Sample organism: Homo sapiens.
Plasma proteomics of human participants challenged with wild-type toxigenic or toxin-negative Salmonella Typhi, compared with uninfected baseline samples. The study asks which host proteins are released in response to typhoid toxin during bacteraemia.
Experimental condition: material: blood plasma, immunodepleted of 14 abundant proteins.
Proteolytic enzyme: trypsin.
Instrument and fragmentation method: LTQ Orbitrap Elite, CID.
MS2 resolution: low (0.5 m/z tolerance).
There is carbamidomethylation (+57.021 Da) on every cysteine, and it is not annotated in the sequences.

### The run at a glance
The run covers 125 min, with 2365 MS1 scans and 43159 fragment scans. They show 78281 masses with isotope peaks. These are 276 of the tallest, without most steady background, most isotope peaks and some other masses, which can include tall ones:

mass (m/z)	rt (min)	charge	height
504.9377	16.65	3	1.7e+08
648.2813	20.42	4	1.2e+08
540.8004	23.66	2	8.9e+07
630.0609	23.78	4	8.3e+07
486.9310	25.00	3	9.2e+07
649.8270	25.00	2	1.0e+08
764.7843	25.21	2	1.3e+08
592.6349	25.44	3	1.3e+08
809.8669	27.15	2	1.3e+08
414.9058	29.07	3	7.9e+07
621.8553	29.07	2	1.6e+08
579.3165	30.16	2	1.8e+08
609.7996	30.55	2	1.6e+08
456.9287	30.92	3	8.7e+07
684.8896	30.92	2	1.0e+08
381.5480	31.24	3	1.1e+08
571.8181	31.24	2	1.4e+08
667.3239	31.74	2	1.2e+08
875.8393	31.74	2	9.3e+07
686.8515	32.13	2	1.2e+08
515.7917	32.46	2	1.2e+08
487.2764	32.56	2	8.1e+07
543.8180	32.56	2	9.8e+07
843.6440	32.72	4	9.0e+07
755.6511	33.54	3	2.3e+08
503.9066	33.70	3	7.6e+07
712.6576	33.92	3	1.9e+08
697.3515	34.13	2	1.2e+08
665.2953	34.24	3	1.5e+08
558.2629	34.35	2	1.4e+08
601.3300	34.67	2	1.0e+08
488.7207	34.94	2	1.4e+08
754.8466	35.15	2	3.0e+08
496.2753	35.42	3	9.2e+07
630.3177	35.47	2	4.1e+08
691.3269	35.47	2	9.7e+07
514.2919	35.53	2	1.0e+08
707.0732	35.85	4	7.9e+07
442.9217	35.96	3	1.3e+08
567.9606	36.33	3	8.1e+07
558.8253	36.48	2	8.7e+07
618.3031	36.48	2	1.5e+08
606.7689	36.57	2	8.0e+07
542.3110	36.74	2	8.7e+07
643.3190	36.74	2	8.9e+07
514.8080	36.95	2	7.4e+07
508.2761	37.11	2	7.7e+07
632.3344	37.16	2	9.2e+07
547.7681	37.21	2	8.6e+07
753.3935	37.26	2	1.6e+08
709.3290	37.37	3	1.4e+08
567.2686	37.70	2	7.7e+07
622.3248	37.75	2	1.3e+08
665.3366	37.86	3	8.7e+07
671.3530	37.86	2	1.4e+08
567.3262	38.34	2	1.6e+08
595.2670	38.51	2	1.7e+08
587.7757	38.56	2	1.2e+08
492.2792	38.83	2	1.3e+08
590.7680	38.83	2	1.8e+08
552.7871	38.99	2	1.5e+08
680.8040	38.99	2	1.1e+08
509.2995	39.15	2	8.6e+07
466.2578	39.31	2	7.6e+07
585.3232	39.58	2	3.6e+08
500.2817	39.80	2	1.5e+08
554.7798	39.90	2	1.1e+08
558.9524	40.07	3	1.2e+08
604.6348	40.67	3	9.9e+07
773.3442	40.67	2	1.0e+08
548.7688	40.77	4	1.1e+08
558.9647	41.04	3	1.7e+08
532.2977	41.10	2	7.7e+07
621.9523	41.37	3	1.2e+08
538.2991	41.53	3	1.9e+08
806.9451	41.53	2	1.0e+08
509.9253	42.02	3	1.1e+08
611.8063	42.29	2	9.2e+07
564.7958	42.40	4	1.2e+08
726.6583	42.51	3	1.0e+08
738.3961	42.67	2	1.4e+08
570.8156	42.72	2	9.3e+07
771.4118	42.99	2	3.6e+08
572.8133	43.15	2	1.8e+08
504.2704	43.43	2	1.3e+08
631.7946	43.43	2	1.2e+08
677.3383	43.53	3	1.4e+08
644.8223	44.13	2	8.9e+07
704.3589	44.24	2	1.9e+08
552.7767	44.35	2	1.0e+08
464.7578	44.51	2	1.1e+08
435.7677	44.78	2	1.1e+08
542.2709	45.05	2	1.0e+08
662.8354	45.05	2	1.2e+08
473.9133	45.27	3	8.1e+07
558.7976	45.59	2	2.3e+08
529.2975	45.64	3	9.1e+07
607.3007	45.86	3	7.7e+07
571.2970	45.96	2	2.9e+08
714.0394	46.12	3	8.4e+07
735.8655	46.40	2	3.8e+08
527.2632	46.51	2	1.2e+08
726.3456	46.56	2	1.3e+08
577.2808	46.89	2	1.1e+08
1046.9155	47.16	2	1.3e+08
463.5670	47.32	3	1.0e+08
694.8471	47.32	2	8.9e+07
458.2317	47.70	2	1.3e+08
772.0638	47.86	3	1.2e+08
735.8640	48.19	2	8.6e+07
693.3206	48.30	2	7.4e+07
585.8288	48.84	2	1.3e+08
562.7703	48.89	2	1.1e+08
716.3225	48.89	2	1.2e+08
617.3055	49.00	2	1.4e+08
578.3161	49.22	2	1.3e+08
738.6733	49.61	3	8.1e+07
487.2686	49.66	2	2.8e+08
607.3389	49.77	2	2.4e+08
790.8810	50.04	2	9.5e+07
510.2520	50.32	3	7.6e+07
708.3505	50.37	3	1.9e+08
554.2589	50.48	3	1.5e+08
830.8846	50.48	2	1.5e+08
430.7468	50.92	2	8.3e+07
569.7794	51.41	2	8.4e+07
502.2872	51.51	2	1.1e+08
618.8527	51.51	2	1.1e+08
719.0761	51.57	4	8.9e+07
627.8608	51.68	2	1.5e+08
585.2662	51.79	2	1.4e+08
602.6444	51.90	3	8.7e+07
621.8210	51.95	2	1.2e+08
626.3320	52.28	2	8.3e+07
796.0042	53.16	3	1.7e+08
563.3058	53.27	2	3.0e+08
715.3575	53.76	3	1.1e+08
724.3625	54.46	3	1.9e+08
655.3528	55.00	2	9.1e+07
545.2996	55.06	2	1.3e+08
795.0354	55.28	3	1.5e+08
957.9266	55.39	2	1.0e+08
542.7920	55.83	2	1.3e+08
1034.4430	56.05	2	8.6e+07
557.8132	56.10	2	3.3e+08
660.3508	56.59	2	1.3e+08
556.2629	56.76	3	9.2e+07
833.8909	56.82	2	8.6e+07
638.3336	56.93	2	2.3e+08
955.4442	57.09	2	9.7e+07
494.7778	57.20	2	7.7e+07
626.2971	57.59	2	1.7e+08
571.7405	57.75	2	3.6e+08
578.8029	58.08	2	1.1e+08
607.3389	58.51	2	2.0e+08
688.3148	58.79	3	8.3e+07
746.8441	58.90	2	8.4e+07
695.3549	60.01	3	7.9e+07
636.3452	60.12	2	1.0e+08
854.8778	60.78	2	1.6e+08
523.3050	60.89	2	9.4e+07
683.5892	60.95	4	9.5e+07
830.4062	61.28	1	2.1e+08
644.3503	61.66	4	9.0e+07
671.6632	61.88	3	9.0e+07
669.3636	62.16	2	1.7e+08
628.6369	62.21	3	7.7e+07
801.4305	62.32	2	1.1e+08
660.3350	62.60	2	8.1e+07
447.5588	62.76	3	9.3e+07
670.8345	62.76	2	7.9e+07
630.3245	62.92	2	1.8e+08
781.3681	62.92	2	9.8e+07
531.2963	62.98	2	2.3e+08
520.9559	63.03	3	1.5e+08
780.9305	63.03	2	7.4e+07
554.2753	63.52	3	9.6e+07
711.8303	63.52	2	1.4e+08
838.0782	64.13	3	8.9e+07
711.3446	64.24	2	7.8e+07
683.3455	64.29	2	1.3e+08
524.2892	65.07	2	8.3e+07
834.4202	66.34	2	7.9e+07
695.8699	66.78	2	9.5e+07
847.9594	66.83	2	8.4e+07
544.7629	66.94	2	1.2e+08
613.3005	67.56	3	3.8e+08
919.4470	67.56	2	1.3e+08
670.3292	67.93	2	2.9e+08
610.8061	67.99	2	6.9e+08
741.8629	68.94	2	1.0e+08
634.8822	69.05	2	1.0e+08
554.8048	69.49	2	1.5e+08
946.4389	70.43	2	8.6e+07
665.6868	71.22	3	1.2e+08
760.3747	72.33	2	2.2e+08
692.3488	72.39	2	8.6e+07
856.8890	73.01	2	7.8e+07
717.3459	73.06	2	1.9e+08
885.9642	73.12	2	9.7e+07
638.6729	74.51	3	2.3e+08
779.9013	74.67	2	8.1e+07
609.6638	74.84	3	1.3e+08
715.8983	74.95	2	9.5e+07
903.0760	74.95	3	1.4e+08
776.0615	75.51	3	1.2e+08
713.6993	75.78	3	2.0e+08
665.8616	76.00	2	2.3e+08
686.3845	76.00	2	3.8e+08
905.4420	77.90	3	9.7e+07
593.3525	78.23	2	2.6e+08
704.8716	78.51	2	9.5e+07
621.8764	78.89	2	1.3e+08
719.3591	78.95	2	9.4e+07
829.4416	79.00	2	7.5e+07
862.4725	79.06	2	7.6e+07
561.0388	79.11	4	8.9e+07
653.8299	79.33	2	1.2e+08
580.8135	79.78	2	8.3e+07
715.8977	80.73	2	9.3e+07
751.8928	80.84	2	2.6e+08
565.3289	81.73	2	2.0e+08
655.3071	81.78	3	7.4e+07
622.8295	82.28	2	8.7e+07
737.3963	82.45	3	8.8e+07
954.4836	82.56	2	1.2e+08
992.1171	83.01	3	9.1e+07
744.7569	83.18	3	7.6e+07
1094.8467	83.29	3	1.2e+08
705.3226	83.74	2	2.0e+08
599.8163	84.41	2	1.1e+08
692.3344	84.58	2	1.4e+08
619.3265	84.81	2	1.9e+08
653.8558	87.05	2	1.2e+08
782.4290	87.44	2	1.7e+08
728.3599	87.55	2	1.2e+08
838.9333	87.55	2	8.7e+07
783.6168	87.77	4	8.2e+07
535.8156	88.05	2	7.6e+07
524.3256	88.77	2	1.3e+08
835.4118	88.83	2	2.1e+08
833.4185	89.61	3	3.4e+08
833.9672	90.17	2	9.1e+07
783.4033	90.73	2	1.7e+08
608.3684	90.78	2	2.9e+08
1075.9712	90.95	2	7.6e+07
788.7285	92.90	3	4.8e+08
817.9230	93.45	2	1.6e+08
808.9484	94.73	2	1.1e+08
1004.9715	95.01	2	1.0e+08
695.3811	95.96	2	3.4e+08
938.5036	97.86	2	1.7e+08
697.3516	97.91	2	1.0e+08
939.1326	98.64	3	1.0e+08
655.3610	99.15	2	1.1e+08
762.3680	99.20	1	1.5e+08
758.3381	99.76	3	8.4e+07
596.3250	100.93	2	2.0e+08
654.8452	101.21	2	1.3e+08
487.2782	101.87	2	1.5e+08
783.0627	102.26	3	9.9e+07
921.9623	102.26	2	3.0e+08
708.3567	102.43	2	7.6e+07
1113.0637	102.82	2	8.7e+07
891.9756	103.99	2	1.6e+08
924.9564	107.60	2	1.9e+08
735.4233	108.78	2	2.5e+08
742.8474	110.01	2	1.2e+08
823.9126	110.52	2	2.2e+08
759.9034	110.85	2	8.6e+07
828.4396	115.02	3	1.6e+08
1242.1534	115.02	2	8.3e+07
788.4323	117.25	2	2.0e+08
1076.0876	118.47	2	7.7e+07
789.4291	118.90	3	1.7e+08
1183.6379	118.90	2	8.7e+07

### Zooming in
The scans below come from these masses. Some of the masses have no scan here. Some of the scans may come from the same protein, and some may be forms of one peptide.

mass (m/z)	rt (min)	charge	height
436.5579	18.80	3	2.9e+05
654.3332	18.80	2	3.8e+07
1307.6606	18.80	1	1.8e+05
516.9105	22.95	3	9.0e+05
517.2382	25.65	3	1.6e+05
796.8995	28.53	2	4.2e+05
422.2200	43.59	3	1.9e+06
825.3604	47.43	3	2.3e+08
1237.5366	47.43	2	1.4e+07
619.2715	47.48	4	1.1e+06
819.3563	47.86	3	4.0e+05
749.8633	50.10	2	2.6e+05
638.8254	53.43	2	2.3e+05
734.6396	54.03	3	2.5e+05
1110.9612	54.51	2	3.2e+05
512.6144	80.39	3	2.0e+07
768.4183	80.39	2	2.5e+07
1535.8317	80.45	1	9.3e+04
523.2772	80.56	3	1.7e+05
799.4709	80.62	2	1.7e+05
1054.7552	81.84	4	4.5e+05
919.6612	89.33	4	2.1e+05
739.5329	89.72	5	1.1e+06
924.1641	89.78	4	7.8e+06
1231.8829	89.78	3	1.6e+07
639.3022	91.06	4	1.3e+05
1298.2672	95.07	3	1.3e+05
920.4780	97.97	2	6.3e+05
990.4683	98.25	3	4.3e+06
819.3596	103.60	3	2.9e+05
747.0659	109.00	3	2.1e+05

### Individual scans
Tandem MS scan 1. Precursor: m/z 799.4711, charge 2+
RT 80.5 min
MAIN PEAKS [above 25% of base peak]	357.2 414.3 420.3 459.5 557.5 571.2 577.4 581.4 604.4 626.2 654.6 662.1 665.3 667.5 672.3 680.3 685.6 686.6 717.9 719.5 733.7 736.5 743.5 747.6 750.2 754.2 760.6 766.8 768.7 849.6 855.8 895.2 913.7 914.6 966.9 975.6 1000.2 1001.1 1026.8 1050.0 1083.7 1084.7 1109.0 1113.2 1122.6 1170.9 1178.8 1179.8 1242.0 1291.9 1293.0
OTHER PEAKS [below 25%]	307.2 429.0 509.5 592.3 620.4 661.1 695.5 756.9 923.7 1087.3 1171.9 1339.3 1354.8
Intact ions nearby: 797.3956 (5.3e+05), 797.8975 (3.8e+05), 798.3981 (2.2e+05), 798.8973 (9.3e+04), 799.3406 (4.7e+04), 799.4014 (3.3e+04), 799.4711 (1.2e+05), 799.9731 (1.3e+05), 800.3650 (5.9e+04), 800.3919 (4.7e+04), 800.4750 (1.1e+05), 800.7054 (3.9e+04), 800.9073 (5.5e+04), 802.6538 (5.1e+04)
Marked peaks: y2 +CK at 307.2; y3 +I at 420.3; y6 +PLI at 743.5; y8 +IG at 913.7; y9 +L at 1026.8; y10 +G at 1083.7; y11 +S at 1170.9; y12 +A at 1242.0; y13 +I at 1354.8; b3 +KDI at 357.2; b7 at 685.6; b9 +IG at 855.8; b12 +PLI at 1178.8; b13 +I at 1291.9; b7-H2O at 667.5; b7 13C at 686.6; y8 13C at 914.6; y11 13C at 1171.9; b12 13C at 1179.8
Best candidate: KDIASGLIGPLIICK 99%
Protein: Ceruloplasmin (CP, P00450)

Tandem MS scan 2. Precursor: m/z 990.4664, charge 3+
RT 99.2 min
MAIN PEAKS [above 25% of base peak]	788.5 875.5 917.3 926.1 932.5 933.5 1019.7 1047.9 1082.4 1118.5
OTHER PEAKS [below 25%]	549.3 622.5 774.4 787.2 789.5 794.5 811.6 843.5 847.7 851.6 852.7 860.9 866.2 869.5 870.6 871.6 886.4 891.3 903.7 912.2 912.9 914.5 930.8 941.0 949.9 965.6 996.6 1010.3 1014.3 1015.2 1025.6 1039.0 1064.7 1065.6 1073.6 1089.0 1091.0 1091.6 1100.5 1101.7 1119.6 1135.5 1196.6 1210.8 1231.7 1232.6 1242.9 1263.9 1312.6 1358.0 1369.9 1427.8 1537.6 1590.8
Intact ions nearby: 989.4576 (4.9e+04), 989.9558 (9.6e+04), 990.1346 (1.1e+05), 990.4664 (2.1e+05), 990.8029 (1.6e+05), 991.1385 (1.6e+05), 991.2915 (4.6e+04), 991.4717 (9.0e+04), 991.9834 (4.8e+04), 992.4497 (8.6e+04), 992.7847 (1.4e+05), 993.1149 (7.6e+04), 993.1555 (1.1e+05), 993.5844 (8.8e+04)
Marked peaks: y5 at 549.3; y8 +PAA at 788.5; y9 +S at 875.5; y10 +G at 932.5; y11 +W at 1118.5; y12 +L at 1231.7; y15²⁺ +QEV at 794.5; y26³⁺ at 912.2; b9 at 886.4; b16²⁺ at 869.5; b17²⁺ +L at 926.1; b19²⁺ +WG at 1047.9; b20²⁺ +S at 1091.0; b23²⁺ +PAA at 1210.8; y10-H2O at 914.5; y11-H2O at 1100.5; b17-H2O²⁺ at 917.3; b18-H2O²⁺ at 1010.3; b20-H2O²⁺ at 1082.4; y8 13C at 789.5; y10 13C at 933.5; y11-H2O 13C at 1101.7; y11 13C at 1119.6; y12 13C at 1232.6
Best candidate: FSSHVGGTLGQFYQEVLWGSPAASDDGR isolated at M+1 80%; else FSSHVGGTLGQFYQ[Deamidated]EVLWGSPAASDDGR 5%
Protein: Inter-alpha-trypsin inhibitor heavy chain H4 (ITIH4, Q14624)

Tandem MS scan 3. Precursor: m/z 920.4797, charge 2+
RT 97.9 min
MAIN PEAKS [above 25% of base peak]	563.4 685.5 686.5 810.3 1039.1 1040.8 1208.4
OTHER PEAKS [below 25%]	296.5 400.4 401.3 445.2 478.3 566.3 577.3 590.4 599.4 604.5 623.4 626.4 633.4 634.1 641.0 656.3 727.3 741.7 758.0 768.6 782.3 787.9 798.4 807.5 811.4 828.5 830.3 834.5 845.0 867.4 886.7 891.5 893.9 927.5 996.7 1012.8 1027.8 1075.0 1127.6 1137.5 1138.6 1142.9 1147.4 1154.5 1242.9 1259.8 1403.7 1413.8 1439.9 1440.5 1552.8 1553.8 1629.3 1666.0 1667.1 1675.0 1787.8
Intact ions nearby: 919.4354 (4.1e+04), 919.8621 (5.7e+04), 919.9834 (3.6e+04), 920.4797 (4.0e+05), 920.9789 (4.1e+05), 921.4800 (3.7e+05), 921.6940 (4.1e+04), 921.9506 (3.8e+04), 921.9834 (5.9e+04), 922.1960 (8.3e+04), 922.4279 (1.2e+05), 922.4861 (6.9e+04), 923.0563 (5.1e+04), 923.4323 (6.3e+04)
Marked peaks: y3 +IIR at 401.3; y6 +GNL at 685.5; y9 +VLD at 1012.8; y11 +ET at 1242.9; b6 at 727.3; b7 +T at 828.5; b8 +V at 927.5; b13 at 1439.9; b14 +I at 1552.8; b15 +I at 1666.0; b7-H2O at 810.3; b10-NH3 at 1138.6; a10 at 1127.6; b14 13C at 1553.8; b15 13C at 1667.1
Best candidate: [Formyl]-SPEQQETVLDGNLIIR 85%
Protein: Inter-alpha-trypsin inhibitor heavy chain H4 (ITIH4, Q14624)

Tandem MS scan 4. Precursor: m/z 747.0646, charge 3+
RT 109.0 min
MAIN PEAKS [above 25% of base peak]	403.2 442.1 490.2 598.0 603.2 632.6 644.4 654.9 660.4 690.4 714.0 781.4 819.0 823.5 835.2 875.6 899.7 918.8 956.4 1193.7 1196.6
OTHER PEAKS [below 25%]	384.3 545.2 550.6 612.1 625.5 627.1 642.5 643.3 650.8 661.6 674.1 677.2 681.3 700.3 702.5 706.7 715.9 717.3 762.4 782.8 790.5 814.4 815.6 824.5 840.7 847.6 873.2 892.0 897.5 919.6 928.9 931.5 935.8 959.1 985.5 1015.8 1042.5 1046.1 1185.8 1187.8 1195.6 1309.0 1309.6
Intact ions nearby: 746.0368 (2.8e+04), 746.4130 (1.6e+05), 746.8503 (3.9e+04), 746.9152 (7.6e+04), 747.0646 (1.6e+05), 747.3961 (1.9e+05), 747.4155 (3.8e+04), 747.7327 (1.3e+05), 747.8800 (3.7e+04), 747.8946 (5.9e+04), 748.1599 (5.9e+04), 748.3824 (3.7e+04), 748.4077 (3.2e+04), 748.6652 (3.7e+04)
Marked peaks: y3 +NNR at 403.2; y4 +S at 490.2; y5 +L at 603.2; y6 +G at 660.4; y9 +ASL at 931.5; y16²⁺ at 835.2; b12 at 1195.6; b13²⁺ +L at 654.9; b14²⁺ +A at 690.4; b16²⁺ +SL at 790.5; b17²⁺ +G at 819.0; b18²⁺ +L at 875.6; b19²⁺ +S at 918.8; y6-NH3 at 643.3; b7-H2O at 700.3; b16-H2O²⁺ at 781.4; y12-H2O²⁺ or b12²⁺ at 598.0
Best candidate: [Formyl]-SLALGTFAHTPALASLGLSNNR 25%; else SLALGT[Formyl]FAHTPALASLGLSNNR 5%; else S[Formyl]LALGTFAHTPALASLGLSNNR 5%
The fragments leave the site open.
Protein: Insulin-like growth factor-binding protein complex acid labile subunit (IGFALS, P35858), if the peptide is right

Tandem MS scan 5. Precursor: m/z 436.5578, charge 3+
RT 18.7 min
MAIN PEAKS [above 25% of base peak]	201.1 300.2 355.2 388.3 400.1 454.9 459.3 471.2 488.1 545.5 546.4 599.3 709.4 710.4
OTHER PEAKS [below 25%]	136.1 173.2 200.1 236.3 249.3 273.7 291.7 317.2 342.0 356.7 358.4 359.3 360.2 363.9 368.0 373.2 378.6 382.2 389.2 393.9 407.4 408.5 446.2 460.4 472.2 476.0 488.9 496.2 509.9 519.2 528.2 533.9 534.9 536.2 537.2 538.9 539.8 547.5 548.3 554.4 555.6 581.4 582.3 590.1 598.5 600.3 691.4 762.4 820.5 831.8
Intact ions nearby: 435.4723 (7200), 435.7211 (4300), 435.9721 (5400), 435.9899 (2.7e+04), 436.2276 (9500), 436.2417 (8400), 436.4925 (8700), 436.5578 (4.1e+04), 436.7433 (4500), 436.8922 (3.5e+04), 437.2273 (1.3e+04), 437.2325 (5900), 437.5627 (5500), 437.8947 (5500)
Marked peaks: y3 +VAK at 317.2; y4 +A at 388.3; y5 +A at 459.3; y6 +S at 546.4; y6²⁺ at 273.7; y7 +Y at 709.4; y7²⁺ at 355.2; y9²⁺ +AQ at 454.9; y11²⁺ +AQ at 554.4; b2 +AE at 201.1; b4 +AQ at 400.1; b5 +A at 471.2; b6 +Q at 599.3; b6²⁺ at 300.2; b7 +Y at 762.4; b10²⁺ +SAA at 496.2; b12²⁺ +VA at 581.4; y7-H2O at 691.4; y8-NH3 at 820.5; y10-H2O²⁺ at 509.9; a2 at 173.2; y11-H2O²⁺ or b11²⁺ at 545.5; imm(Y) at 136.1; y4 13C at 389.2; y5 13C at 460.4; b5 13C at 472.2; y6 13C at 547.5; b6 13C at 600.3; y7 13C at 710.4
Best candidate: AEAQAQYSAAVAK 99%
Protein: Inter-alpha-trypsin inhibitor heavy chain H4 (ITIH4, Q14624)

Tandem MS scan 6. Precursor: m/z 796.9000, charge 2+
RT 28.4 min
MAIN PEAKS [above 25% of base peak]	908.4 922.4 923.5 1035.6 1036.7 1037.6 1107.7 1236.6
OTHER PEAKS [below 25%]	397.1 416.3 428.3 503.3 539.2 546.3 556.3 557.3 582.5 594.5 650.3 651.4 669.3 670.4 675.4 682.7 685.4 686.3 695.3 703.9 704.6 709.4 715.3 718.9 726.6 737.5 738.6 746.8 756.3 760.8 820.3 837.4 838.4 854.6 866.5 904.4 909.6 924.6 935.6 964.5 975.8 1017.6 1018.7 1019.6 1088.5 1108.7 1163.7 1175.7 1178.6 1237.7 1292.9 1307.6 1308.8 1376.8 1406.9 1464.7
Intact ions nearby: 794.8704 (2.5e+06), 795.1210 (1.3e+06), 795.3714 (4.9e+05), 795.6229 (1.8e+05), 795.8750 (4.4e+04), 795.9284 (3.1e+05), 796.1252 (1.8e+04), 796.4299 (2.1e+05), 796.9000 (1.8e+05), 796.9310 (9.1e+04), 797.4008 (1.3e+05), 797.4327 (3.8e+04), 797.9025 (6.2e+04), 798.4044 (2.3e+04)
Compared with scan 5, this peptide measures about 285.13 Da heavier. The peaks in common include that scan's y6 and y7. Moved by the same mass: that scan's b4 to 685.4 (b6 here), b5 to 756.3 (b7 here).
Marked peaks: y6 at 546.3; y7 +Y at 709.4; y8 +Q at 837.4; y9 +A at 908.4; y11 +AQ at 1107.7; y12 +E at 1236.6; y13 +A at 1307.6; b5 at 557.3; b6 +Q at 685.4; b7 +A at 756.3; y8-NH3 at 820.3; b5-H2O at 539.2; b8-H2O at 866.5; y10-NH3 or a9 at 1019.6; y8 13C at 838.4; y11 13C at 1108.7; y12 13C at 1237.7
Best candidate: [Formyl]-EKAEAQAQYSAAVAK 85%
Protein: Inter-alpha-trypsin inhibitor heavy chain H4 (ITIH4, Q14624)

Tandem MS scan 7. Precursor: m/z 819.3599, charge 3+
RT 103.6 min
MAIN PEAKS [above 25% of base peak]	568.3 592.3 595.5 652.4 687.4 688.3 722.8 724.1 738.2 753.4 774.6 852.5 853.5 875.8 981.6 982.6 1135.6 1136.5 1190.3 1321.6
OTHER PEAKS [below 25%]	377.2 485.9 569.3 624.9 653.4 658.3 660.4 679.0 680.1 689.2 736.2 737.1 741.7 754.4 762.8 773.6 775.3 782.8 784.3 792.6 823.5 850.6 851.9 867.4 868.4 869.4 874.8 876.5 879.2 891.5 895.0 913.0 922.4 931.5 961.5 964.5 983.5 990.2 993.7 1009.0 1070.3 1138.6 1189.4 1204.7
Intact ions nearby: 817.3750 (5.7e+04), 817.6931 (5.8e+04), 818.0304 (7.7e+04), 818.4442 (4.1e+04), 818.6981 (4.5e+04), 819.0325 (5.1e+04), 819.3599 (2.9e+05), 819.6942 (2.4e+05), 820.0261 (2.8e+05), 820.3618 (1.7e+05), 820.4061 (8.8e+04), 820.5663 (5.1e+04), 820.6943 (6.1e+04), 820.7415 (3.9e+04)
Marked peaks: no ion series assigned
Best candidate: not identified

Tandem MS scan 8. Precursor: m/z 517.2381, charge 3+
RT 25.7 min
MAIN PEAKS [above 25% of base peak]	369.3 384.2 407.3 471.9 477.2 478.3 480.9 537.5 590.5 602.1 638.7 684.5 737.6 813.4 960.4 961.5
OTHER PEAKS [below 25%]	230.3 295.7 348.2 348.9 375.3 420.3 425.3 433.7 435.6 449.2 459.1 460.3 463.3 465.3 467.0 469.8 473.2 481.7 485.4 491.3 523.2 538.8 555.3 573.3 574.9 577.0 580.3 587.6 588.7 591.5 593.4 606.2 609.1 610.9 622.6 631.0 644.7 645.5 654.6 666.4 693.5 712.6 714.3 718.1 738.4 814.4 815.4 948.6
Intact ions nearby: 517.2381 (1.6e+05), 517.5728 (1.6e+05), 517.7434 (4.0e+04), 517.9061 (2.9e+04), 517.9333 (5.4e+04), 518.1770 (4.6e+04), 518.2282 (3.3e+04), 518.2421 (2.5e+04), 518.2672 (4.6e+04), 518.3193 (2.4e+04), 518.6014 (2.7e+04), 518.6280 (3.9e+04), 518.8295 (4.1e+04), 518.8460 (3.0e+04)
Marked peaks: y3 +SNK at 348.2; y4 +E at 477.2; y5 +I at 590.5; y6 +F at 737.6; y6²⁺ at 369.3; b5 at 555.3; b6 +E at 684.5; b7 +E at 813.4; b7²⁺ at 407.3; b8 +F at 960.4; b8²⁺ at 480.9; b9²⁺ +I at 537.5; b10²⁺ +E at 602.1; y5-NH3 at 573.3; b6-H2O at 666.4; b8-H2O²⁺ at 471.9; b12-H2O²⁺ at 693.5; y4 13C at 478.3; y5 13C at 591.5; b7 13C at 814.4; b8 13C at 961.5
Best candidate: VN[Ammonia-loss]KDDEEFIESNK 70%
Protein: Ceruloplasmin (CP, P00450), if the peptide is right

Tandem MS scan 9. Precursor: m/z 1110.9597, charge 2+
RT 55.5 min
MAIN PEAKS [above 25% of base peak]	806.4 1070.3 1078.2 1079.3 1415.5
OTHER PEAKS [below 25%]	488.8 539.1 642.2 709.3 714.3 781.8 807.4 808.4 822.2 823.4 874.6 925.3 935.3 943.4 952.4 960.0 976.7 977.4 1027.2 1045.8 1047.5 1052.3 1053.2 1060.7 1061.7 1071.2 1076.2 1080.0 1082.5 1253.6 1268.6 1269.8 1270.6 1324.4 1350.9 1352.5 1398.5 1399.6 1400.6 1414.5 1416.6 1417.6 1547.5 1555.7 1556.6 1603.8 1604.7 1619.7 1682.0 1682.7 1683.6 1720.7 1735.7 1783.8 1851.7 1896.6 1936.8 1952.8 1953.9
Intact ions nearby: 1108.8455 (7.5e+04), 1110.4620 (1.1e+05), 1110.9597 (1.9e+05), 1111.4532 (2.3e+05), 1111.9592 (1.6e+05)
Marked peaks: y4 at 539.1; y6 +GL at 709.3; y7 +P at 806.4; y11 at 1268.6; y12 +M at 1399.6; y14 +GF at 1603.8; y17 +SM[Oxidation]N[Deamidated] at 1952.8; y17²⁺ at 976.7; b7 at 822.2; b12 at 1415.5; b16 at 1783.8; b8-H2O at 935.3; b12-NH3 at 1398.5; b17-H2O at 1896.6; a8 at 925.3; y7 13C at 807.4; y11 13C at 1269.8; y12 13C at 1400.6; b12 13C at 1416.6; y14 13C at 1604.7; y17 13C at 1953.9
Best candidate: MHSM[Oxidation]N[Deamidated]GFMYGNQPGLTMCK 80%
Protein: Ceruloplasmin (CP, P00450), if the peptide is right

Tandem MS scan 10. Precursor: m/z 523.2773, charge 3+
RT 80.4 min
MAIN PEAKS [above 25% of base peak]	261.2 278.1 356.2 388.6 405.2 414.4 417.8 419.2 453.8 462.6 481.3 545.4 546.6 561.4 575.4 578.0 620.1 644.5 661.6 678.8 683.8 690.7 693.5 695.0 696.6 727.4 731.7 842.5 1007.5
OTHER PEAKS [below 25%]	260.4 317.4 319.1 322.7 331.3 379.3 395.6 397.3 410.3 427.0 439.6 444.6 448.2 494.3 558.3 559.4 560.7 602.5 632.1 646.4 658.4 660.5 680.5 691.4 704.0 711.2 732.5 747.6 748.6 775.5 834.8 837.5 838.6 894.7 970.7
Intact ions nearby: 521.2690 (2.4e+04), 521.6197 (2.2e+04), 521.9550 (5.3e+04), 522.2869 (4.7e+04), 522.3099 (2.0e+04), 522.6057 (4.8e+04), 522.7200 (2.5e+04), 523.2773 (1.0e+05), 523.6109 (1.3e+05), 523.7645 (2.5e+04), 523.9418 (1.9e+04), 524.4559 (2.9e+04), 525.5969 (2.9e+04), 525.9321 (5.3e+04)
Marked peaks: y2 +LK at 260.4; y3 +G at 317.4; y4 +P at 414.4; y5 +M at 545.4; y6 +V at 644.5; y6²⁺ at 322.7; y7 +S at 731.7; b6 at 837.5; b6²⁺ at 419.2; b7²⁺ +S at 462.6; b9²⁺ +VM at 578.0; y4-NH3 at 397.3; a3 at 448.2; y7 13C at 732.5
Best candidate: W[Dioxidation]KETLFSVMPGLK 70%
Protein: Inter-alpha-trypsin inhibitor heavy chain H4 (ITIH4, Q14624), if the peptide is right

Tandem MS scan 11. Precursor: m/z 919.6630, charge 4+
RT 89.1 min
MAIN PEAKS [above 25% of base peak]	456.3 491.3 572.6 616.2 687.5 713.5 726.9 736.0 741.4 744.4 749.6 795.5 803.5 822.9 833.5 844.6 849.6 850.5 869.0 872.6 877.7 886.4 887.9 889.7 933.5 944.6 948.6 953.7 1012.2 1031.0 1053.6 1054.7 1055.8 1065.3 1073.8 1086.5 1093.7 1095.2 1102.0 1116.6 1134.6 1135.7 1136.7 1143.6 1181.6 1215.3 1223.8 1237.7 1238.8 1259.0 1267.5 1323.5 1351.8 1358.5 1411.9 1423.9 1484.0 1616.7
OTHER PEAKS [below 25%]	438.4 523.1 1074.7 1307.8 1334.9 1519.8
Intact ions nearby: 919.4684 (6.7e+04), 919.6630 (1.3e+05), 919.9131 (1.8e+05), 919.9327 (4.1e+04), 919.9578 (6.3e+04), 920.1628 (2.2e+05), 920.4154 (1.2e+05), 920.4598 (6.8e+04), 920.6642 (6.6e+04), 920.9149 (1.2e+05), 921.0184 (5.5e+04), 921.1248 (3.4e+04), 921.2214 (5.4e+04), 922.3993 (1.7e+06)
Marked peaks: y7 at 803.5; y11 at 1143.6; y12²⁺ +S at 616.2; y13 +Q at 1358.5; y14²⁺ +E at 744.4; y15 +E at 1616.7; y20²⁺ at 1073.8; b15²⁺ at 887.9; b16²⁺ +L at 944.6; b18²⁺ +AT at 1031.0; b19²⁺ +E at 1095.2; b21²⁺ +EQ at 1223.8; b22²⁺ +S at 1267.5; y17-NH3²⁺ or y17-H2O²⁺ at 886.4
Best candidate: ADDKVYPGEQYTYMLLATEEQSPGEGD[Dehydrated]GNCVTR 20%; else ADDKVYPGEQYTYMLLATEEQSPGEGDGNCVT[Dehydrated]R 15%
The fragments leave the site open.
Protein: Ceruloplasmin (CP, P00450), if the peptide is right

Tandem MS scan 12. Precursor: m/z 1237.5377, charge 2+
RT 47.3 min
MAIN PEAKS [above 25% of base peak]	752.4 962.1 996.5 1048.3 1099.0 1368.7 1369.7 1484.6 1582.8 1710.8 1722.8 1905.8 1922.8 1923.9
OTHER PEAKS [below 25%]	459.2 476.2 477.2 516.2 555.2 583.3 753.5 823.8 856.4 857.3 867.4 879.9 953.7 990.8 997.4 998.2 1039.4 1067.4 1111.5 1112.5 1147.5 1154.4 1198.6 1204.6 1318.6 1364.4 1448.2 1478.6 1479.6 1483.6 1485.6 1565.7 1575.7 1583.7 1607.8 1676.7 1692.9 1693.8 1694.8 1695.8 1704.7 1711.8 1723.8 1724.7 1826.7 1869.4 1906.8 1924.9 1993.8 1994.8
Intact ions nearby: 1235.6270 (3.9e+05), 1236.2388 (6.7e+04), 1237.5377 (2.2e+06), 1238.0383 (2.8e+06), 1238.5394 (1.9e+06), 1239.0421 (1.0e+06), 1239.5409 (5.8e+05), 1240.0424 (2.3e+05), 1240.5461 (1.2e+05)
Marked peaks: y4 at 477.2; y6 +FQ at 752.4; y7 +D at 867.4; y8 +E at 996.5; y9 +D at 1111.5; y11 +KE at 1368.7; y12 +D at 1483.6; y13 +V at 1582.8; y14 +Q at 1710.8; y16 +PD at 1922.8; y16²⁺ at 962.1; y17 +A at 1993.8; y18²⁺ +T at 1048.3; b13 at 1478.6; b14 +E at 1607.8; b15 +D at 1722.8; y4-H2O at 459.2; y13-NH3 at 1565.7; y14-NH3 at 1693.8; y16-NH3 at 1905.8; b15-H2O at 1704.7; y6 13C at 753.5; y8 13C at 997.4; y11 13C at 1369.7; b13 13C at 1479.6; y12 13C at 1484.6; y13 13C at 1583.7; y14-NH3 13C at 1694.8; y14 13C at 1711.8; b15 13C at 1723.8; y16-NH3 13C at 1906.8; y16 13C at 1923.9; y17 13C at 1994.8
Best candidate: MFTTAPDQVDKEDEDFQESNK 99%
Protein: Ceruloplasmin (CP, P00450)

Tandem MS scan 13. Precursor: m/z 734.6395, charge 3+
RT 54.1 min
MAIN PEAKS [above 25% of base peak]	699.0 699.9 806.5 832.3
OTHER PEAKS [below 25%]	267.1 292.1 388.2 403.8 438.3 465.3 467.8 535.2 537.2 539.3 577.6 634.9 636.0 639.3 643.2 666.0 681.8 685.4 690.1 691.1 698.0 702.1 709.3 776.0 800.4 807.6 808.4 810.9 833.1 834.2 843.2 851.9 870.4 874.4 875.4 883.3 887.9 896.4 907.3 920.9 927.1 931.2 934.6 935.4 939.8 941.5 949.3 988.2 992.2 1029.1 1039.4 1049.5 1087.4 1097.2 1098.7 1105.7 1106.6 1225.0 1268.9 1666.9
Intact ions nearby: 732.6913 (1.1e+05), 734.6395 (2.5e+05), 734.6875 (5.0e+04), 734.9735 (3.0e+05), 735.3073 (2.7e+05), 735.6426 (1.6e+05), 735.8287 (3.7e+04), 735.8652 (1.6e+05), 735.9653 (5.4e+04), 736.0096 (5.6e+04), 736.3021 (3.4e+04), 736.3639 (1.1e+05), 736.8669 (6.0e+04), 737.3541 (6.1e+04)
Marked peaks: y3 +MCK at 438.3; y4 +T at 539.3; y7 +PGL at 806.5; y7²⁺ at 403.8; y8 +Q at 934.6; y10 +GN at 1105.7; b10²⁺ at 577.6; b12²⁺ +NQ at 699.0; b14²⁺ +PG at 776.0; b15²⁺ +L at 832.3; b2-H2O at 267.1; b6-NH3 at 639.3; b8²⁺ or y8²⁺ at 467.8; y11²⁺ or b11²⁺ at 634.9; y7 13C at 807.6
Best candidate: M[Oxidation]HS[Dehydrated]MNGFMYGNQPGLTMCK 50%; else MHS[Dehydrated]M[Oxidation]NGFMYGNQPGLTMCK 30%; else MHS[Dehydrated]MNGFM[Oxidation]YGNQPGLTMCK 10%
The fragments leave the site open.
Protein: Ceruloplasmin (CP, P00450)

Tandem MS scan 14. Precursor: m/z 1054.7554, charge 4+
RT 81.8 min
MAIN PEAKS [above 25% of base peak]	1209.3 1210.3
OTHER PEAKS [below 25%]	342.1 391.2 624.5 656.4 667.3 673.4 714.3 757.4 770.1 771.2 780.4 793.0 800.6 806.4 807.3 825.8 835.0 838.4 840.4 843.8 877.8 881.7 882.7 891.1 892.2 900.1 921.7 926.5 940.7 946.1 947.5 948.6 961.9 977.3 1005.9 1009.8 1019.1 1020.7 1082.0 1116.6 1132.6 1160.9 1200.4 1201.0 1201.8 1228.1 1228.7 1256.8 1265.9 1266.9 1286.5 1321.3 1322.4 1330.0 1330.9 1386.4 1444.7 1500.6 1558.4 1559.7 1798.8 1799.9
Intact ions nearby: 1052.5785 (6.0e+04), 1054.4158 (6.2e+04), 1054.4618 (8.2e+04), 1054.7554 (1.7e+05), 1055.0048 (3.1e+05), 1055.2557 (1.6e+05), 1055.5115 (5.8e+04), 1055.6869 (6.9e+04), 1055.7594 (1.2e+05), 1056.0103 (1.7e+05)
Marked peaks: y19²⁺ at 1082.0; y20²⁺ +T at 1132.6; y22²⁺ +PG at 1209.3; y23²⁺ +L at 1265.9; y24²⁺ +Q at 1330.0; b7 at 780.4; b14 at 1444.7; b16²⁺ +IQ at 843.8; b17 +L at 1798.8; b17²⁺ at 900.1; b24²⁺ at 1228.1; y6-NH3 at 757.4; y13-H2O at 1559.7; y24-H2O²⁺ at 1321.3; b17-H2O²⁺ at 891.1
Best candidate: TPFVTHPGYDTGNGIQLPGTSGQQ[Deamidated]PSVGQQMIFEEHGFR 30%; else TPFVTHPGYDTGNGIQLPGTSGQ[Deamidated]QPSVGQQMIFEEHGFR 15%; else TPFVTHPGYDTGNGIQLPGTSGQQPSVGQQMIFEEHGFR isolated at M+1 15%; else TPFVTHPGYDTGNGIQLPGTSGQQPSVGQQ[Deamidated]MIFEEHGFR 10%
Protein: Fibronectin (FN1, P02751), if the peptide is right

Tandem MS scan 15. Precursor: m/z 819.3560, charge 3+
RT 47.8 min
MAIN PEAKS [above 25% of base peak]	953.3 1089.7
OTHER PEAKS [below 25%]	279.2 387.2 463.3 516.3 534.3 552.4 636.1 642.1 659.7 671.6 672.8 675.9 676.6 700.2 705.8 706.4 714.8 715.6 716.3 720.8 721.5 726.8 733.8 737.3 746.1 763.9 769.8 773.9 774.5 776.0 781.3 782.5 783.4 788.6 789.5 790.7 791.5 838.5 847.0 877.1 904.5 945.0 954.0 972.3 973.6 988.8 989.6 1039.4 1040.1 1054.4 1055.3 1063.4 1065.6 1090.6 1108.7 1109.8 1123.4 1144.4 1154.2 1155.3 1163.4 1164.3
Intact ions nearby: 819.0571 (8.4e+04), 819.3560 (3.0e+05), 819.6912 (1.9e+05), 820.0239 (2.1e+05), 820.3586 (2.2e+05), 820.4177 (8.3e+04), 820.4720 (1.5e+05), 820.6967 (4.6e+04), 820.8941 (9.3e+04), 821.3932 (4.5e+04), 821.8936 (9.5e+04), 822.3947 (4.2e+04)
Marked peaks: y11²⁺ at 675.9; y14²⁺ +QVD at 847.0; y15²⁺ +D at 904.5; y16²⁺ +P at 953.3; y17²⁺ +A at 988.8; y18²⁺ +T at 1039.4; y19²⁺ +T at 1089.7; y20²⁺ +F at 1163.4; b2 +MF at 279.2; b5 +TTA at 552.4; y19-H2O³⁺ at 720.8; b5-H2O at 534.3
Best candidate: MFTTAPDQVDKED[Dehydrated]EDFQESNK 20%; else MFTTAPDQVDKEDED[Dehydrated]FQESNK 20%; else MFTTAPDQVDKEDEDFQE[Dehydrated]SNK 15%; else MFTTAPDQVDKEDE[Dehydrated]DFQESNK 10%
The fragments leave the site open.
Protein: Ceruloplasmin (CP, P00450), if the peptide is right

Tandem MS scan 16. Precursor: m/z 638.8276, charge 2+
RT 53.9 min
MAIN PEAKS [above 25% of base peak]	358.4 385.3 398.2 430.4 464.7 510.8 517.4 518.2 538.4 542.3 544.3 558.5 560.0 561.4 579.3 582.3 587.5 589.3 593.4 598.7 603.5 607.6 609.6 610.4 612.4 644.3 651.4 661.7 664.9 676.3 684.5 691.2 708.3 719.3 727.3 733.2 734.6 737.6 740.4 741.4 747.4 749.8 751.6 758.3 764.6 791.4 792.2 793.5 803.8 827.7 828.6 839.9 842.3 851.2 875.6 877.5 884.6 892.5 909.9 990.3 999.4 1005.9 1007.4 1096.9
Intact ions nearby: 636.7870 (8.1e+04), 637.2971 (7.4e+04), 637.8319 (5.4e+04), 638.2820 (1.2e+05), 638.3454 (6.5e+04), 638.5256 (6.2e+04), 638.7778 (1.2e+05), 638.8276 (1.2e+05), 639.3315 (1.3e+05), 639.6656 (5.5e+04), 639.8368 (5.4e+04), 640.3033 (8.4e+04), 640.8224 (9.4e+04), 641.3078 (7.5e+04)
Marked peaks: y3 +LPR at 385.3; y6 +NLK at 740.4; y7 +S at 827.7; b5 at 651.4; b7 +LK at 892.5; y6 13C at 741.4
Best candidate: [Formyl]-EEYSNLKLPR 80%
Protein: Attractin (ATRN, O75882), if the peptide is right

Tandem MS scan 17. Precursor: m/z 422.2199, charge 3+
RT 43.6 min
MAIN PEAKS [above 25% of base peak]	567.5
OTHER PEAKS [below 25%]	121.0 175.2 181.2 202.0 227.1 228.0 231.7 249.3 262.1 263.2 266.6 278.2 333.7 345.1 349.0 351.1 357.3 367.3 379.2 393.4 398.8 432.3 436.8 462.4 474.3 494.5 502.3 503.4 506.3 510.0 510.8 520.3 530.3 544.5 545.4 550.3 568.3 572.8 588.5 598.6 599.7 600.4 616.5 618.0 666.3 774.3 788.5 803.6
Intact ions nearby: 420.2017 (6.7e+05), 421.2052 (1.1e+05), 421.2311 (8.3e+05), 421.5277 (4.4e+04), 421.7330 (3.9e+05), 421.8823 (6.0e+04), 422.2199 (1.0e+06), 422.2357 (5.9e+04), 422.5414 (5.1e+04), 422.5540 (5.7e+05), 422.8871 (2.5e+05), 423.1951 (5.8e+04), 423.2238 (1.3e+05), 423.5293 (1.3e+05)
Marked peaks: y1 +R at 175.2; y4 +LSS at 462.4; y4²⁺ at 231.7; y9²⁺ at 510.0; y10²⁺ +N[Deamidated] at 567.5; b9²⁺ at 502.3
Best candidate: MN[Deamidated]FRPGVLSSR 80%; else MNFR[Deamidated]PGVLSSR 10%
The fragments leave the site open.
Protein: Inter-alpha-trypsin inhibitor heavy chain H4 (ITIH4, Q14624)

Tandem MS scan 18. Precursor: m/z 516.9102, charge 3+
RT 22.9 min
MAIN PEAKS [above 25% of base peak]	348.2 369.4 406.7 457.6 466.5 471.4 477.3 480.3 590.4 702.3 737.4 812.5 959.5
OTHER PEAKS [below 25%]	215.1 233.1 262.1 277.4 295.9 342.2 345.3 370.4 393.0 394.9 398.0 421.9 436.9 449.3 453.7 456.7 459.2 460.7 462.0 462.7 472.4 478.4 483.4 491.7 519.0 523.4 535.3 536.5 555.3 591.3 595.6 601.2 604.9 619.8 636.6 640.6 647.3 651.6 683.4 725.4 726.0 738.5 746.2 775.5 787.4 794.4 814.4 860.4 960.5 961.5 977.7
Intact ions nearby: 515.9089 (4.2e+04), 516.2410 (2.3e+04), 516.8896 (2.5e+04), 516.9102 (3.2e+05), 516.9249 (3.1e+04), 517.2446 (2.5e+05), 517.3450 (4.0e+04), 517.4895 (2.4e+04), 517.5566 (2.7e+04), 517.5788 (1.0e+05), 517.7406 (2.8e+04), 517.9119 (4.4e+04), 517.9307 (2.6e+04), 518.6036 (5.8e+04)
Marked peaks: y3 +SNK at 348.2; y4 +E at 477.3; y5 +I at 590.4; y5²⁺ at 295.9; y6 +F at 737.4; y6²⁺ at 369.4; y12²⁺ at 725.4; b6 at 683.4; b7 +E at 812.5; b7²⁺ at 406.7; b8 +F at 959.5; b8²⁺ at 480.3; b10²⁺ +IE at 601.2; y4-H2O at 459.2; b7-H2O at 794.4; b8-H2O²⁺ at 471.4; b3 or b6²⁺ at 342.2; y4 13C at 478.4; y5 13C at 591.3; b8 13C at 960.5
Best candidate: VNKDD[Dehydrated]EEFIESNK 30%; else VNKD[Dehydrated]DEEFIESNK 30%; else VNKDDE[Dehydrated]EFIESNK 20%; else VNKDDEE[Dehydrated]FIESNK 10%
The fragments leave the site open.
Protein: Ceruloplasmin (CP, P00450)

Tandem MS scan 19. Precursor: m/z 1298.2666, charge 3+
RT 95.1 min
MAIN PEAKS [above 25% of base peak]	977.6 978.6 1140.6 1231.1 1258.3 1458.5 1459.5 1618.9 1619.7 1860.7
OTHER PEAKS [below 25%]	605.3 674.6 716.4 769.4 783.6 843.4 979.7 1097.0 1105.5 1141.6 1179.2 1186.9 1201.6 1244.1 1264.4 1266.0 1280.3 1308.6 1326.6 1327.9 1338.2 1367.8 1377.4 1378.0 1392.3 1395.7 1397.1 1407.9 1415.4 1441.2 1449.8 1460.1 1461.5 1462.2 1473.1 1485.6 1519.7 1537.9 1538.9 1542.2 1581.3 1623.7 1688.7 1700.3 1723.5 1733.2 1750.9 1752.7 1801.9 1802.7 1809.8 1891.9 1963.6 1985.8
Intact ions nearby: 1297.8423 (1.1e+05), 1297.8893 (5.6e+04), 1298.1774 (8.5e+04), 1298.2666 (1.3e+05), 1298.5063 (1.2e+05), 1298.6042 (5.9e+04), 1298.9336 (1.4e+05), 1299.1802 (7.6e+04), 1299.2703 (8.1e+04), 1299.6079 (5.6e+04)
Marked peaks: y7 at 783.6; y9 +PP at 977.6; y10 +Y at 1140.6; y12 +SV at 1326.6; y23²⁺ at 1244.1; y29²⁺ at 1542.2; y30²⁺ +Y at 1623.7; b14 at 1519.7; b21²⁺ at 1105.5; b26²⁺ at 1377.4; b27²⁺ +Y at 1458.5; y12-H2O at 1308.6; b27-H2O²⁺ at 1449.8; b31-H2O²⁺ at 1618.9; b25²⁺ or y25-NH3²⁺ at 1327.9; y9 13C at 978.6; y10 13C at 1141.6
Best candidate: CVESTAYCGPPPSINN[Deamidated]GDTTSFPLSVYPPGSTVTYR 55%; else CVESTAYCGPPPSIN[Deamidated]NGDTTSFPLSVYPPGSTVTYR 10%; else CVESTAYCGPPPSINNGDTTSFPLSVYPPGSTVTYR isolated at M+1 10%
Protein: Complement factor H-related protein 5 (CFHR5, Q9BXR6), if the peptide is right

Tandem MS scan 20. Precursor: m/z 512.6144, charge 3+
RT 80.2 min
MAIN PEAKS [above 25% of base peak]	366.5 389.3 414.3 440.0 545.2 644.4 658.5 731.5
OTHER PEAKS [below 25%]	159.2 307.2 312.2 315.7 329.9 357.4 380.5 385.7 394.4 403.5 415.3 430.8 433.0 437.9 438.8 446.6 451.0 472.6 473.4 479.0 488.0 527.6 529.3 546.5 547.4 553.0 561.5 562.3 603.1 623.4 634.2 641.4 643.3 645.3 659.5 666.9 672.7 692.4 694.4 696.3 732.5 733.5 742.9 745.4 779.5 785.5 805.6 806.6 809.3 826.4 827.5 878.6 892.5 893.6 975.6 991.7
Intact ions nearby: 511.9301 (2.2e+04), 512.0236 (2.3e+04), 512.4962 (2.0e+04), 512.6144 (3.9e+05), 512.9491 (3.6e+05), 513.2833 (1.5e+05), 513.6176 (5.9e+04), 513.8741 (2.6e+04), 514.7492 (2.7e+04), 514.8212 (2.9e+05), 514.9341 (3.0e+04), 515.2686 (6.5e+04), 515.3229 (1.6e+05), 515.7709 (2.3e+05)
Marked peaks: y4 at 414.3; y6 +VM at 644.4; y7 +S at 731.5; y7²⁺ at 366.5; y8 +F at 878.6; y8²⁺ at 440.0; b5 at 658.5; b5²⁺ at 329.9; b6 +F at 805.6; b6²⁺ at 403.5; b7 +S at 892.5; b7²⁺ at 446.6; y7-H2O²⁺ at 357.4; b5-NH3 at 641.4; b6-H2O²⁺ at 394.4; b7-H2O²⁺ at 437.9; b9-H2O²⁺ at 553.0; y5 or b4 at 545.2; y4 13C at 415.3; y6 13C at 645.3; b5 13C at 659.5; y7 13C at 732.5; b6 13C at 806.6
Best candidate: WKETLFSVMPGLK 99%
Protein: Inter-alpha-trypsin inhibitor heavy chain H4 (ITIH4, Q14624)

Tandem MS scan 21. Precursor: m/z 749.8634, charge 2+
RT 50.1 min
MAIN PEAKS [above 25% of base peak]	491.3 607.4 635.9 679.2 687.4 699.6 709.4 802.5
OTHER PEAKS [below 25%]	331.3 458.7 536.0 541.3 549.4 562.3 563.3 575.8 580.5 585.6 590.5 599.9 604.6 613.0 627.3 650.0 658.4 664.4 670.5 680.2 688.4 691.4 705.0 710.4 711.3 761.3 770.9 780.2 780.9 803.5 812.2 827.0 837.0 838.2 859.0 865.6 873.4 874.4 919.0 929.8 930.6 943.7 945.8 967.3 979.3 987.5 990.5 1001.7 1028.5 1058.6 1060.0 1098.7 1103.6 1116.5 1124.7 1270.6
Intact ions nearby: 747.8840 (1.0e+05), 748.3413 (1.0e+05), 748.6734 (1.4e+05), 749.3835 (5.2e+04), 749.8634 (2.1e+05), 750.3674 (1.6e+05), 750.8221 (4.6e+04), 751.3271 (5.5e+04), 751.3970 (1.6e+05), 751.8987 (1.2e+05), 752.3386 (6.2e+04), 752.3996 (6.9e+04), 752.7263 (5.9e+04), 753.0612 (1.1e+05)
Marked peaks: y3 +LAK at 331.3; y4 +C at 491.3; y6 +PV at 687.4; y7 +D at 802.5; y8 +A at 873.4; y9 +N at 987.5; y10 +T[Formyl] at 1116.5; y11²⁺ +P at 607.4; y12 +G at 1270.6; y12²⁺ at 635.9; b8 at 812.2; y6-NH3 at 670.5; b7-H2O at 679.2; b10-H2O at 990.5; b7-H2O 13C at 680.2; y6 13C at 688.4; y7 13C at 803.5; y8 13C at 874.4
Best candidate: EVGPT[Formyl]NADPVCLAK 90%
Protein: Ceruloplasmin (CP, P00450)

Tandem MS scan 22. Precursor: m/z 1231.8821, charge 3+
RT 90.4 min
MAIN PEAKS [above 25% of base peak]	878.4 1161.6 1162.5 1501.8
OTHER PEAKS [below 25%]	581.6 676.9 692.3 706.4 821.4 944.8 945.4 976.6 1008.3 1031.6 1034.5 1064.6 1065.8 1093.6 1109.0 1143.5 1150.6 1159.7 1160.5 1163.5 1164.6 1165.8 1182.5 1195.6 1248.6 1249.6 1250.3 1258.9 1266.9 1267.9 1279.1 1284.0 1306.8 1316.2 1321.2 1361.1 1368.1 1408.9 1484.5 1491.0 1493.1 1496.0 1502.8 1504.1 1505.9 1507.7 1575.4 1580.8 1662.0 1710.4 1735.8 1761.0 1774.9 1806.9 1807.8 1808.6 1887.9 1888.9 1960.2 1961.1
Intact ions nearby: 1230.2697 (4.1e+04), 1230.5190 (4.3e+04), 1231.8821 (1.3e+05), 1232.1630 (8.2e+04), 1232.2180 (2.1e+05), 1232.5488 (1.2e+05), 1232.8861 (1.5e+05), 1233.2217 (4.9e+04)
Marked peaks: y6 at 706.4; y7 +D at 821.4; y8 +G at 878.4; y10 +GE at 1064.6; y11 +P at 1161.6; y11²⁺ at 581.6; y12 +S at 1248.6; y16 at 1735.8; y17 +A at 1806.9; y27²⁺ at 1501.8; b6 at 692.3; b15 at 1774.9; b16 +L at 1887.9; b16²⁺ at 944.8; b20²⁺ at 1159.7; b25²⁺ at 1408.9; y11-H2O at 1143.5; b20-H2O²⁺ at 1150.6; b23-H2O²⁺ at 1306.8; y11 13C at 1162.5; y17 13C at 1807.8; b16 13C at 1888.9
Best candidate: ADDKVYPGEQYTYMLLATEEQSPGEGDGNCVTR 90%
Protein: Ceruloplasmin (CP, P00450)

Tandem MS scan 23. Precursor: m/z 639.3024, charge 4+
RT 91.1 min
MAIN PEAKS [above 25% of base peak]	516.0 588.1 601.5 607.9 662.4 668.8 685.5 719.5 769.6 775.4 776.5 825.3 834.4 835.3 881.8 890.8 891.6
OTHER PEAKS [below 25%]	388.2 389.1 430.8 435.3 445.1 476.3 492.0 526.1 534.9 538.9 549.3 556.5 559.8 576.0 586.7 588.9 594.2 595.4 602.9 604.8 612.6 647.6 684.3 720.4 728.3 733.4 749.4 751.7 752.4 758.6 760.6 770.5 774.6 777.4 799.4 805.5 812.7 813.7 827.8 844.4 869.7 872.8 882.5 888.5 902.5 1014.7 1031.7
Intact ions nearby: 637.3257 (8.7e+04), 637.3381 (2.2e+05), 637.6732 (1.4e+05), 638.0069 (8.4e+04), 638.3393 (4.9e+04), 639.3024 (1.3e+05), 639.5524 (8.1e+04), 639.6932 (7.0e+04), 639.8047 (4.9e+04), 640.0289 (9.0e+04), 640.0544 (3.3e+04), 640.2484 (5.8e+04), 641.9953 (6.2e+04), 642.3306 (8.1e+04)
Marked peaks: y11²⁺ at 668.8; y13²⁺ +TT at 769.6; y14²⁺ +E at 834.4; y15²⁺ +I at 890.8; b5 at 662.4; b6 +I at 775.4; b6²⁺ at 388.2; b7 +I at 888.5; b9²⁺ +ET at 559.8; b10-H2O²⁺ at 601.5; b6 13C at 776.5
Best candidate: [Formyl]-HYYIGIIETTWDYASDHGEKK 30%
Protein: Ceruloplasmin (CP, P00450), if the peptide is right

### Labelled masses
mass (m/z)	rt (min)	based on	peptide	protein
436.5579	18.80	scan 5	AEAQAQYSAAVAK	ITIH4
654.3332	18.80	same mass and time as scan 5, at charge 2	AEAQAQYSAAVAK	ITIH4
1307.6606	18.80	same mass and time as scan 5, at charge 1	AEAQAQYSAAVAK	ITIH4
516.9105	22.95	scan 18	VNKDD[Dehydrated]EEFIESNK (site uncertain)	CP
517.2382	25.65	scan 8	VN[Ammonia-loss]KDDEEFIESNK (uncertain)	CP, if the peptide is right
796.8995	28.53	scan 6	[Formyl]-EKAEAQAQYSAAVAK	ITIH4
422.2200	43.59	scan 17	MN[Deamidated]FRPGVLSSR (site uncertain)	ITIH4
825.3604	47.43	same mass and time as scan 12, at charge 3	MFTTAPDQVDKEDEDFQESNK	CP
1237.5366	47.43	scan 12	MFTTAPDQVDKEDEDFQESNK	CP
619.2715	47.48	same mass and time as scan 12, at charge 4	MFTTAPDQVDKEDEDFQESNK	CP
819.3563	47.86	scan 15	MFTTAPDQVDKED[Dehydrated]EDFQESNK (only a guess)	CP, if the peptide is right
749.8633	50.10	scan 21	EVGPT[Formyl]NADPVCLAK	CP
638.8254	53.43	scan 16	[Formyl]-EEYSNLKLPR (uncertain)	ATRN, if the peptide is right
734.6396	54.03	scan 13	M[Oxidation]HS[Dehydrated]MNGFMYGNQPGLTMCK (site uncertain)	CP
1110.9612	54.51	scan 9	MHSM[Oxidation]N[Deamidated]GFMYGNQPGLTMCK (uncertain)	CP, if the peptide is right
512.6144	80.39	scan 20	WKETLFSVMPGLK	ITIH4
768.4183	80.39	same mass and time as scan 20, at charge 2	WKETLFSVMPGLK	ITIH4
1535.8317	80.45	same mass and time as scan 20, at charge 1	WKETLFSVMPGLK	ITIH4
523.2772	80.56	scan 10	W[Dioxidation]KETLFSVMPGLK (uncertain)	ITIH4, if the peptide is right
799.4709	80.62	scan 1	KDIASGLIGPLIICK	CP
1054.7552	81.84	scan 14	TPFVTHPGYDTGNGIQLPGTSGQQ[Deamidated]PSVGQQMIFEEHGFR (only a guess)	FN1, if the peptide is right
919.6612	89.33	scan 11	ADDKVYPGEQYTYMLLATEEQSPGEGD[Dehydrated]GNCVTR (only a guess)	CP, if the peptide is right
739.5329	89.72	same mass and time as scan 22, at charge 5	ADDKVYPGEQYTYMLLATEEQSPGEGDGNCVTR	CP
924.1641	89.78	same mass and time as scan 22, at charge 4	ADDKVYPGEQYTYMLLATEEQSPGEGDGNCVTR	CP
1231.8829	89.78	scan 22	ADDKVYPGEQYTYMLLATEEQSPGEGDGNCVTR	CP
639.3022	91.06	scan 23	[Formyl]-HYYIGIIETTWDYASDHGEKK (only a guess)	CP, if the peptide is right
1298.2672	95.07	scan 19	CVESTAYCGPPPSINN[Deamidated]GDTTSFPLSVYPPGSTVTYR (uncertain)	CFHR5, if the peptide is right
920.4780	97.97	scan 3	[Formyl]-SPEQQETVLDGNLIIR	ITIH4
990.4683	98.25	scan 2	FSSHVGGTLGQFYQEVLWGSPAASDDGR isolated at M+1 (modification uncertain)	ITIH4
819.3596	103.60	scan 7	unknown	-
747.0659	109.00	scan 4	[Formyl]-SLALGTFAHTPALASLGLSNNR (only a guess)	IGFALS, if the peptide is right

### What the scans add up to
- Scans 1, 12, 13, 18, 21 and 22: 6 peptides of Ceruloplasmin (CP, P00450). These scans cover residues 145-177, 187-201, 524-537, 599-638 and 945-957 of its 1065 residues. Scans 8, 9, 11, 15 and 23 may belong here too.
- Scans 2, 3, 5, 6, 17 and 20: 6 peptides of Inter-alpha-trypsin inhibitor heavy chain H4 (ITIH4, Q14624). These scans cover residues 97-111, 225-240, 658-668, 814-826 and 867-894 of its 930 residues. Scan 10 may belong here too.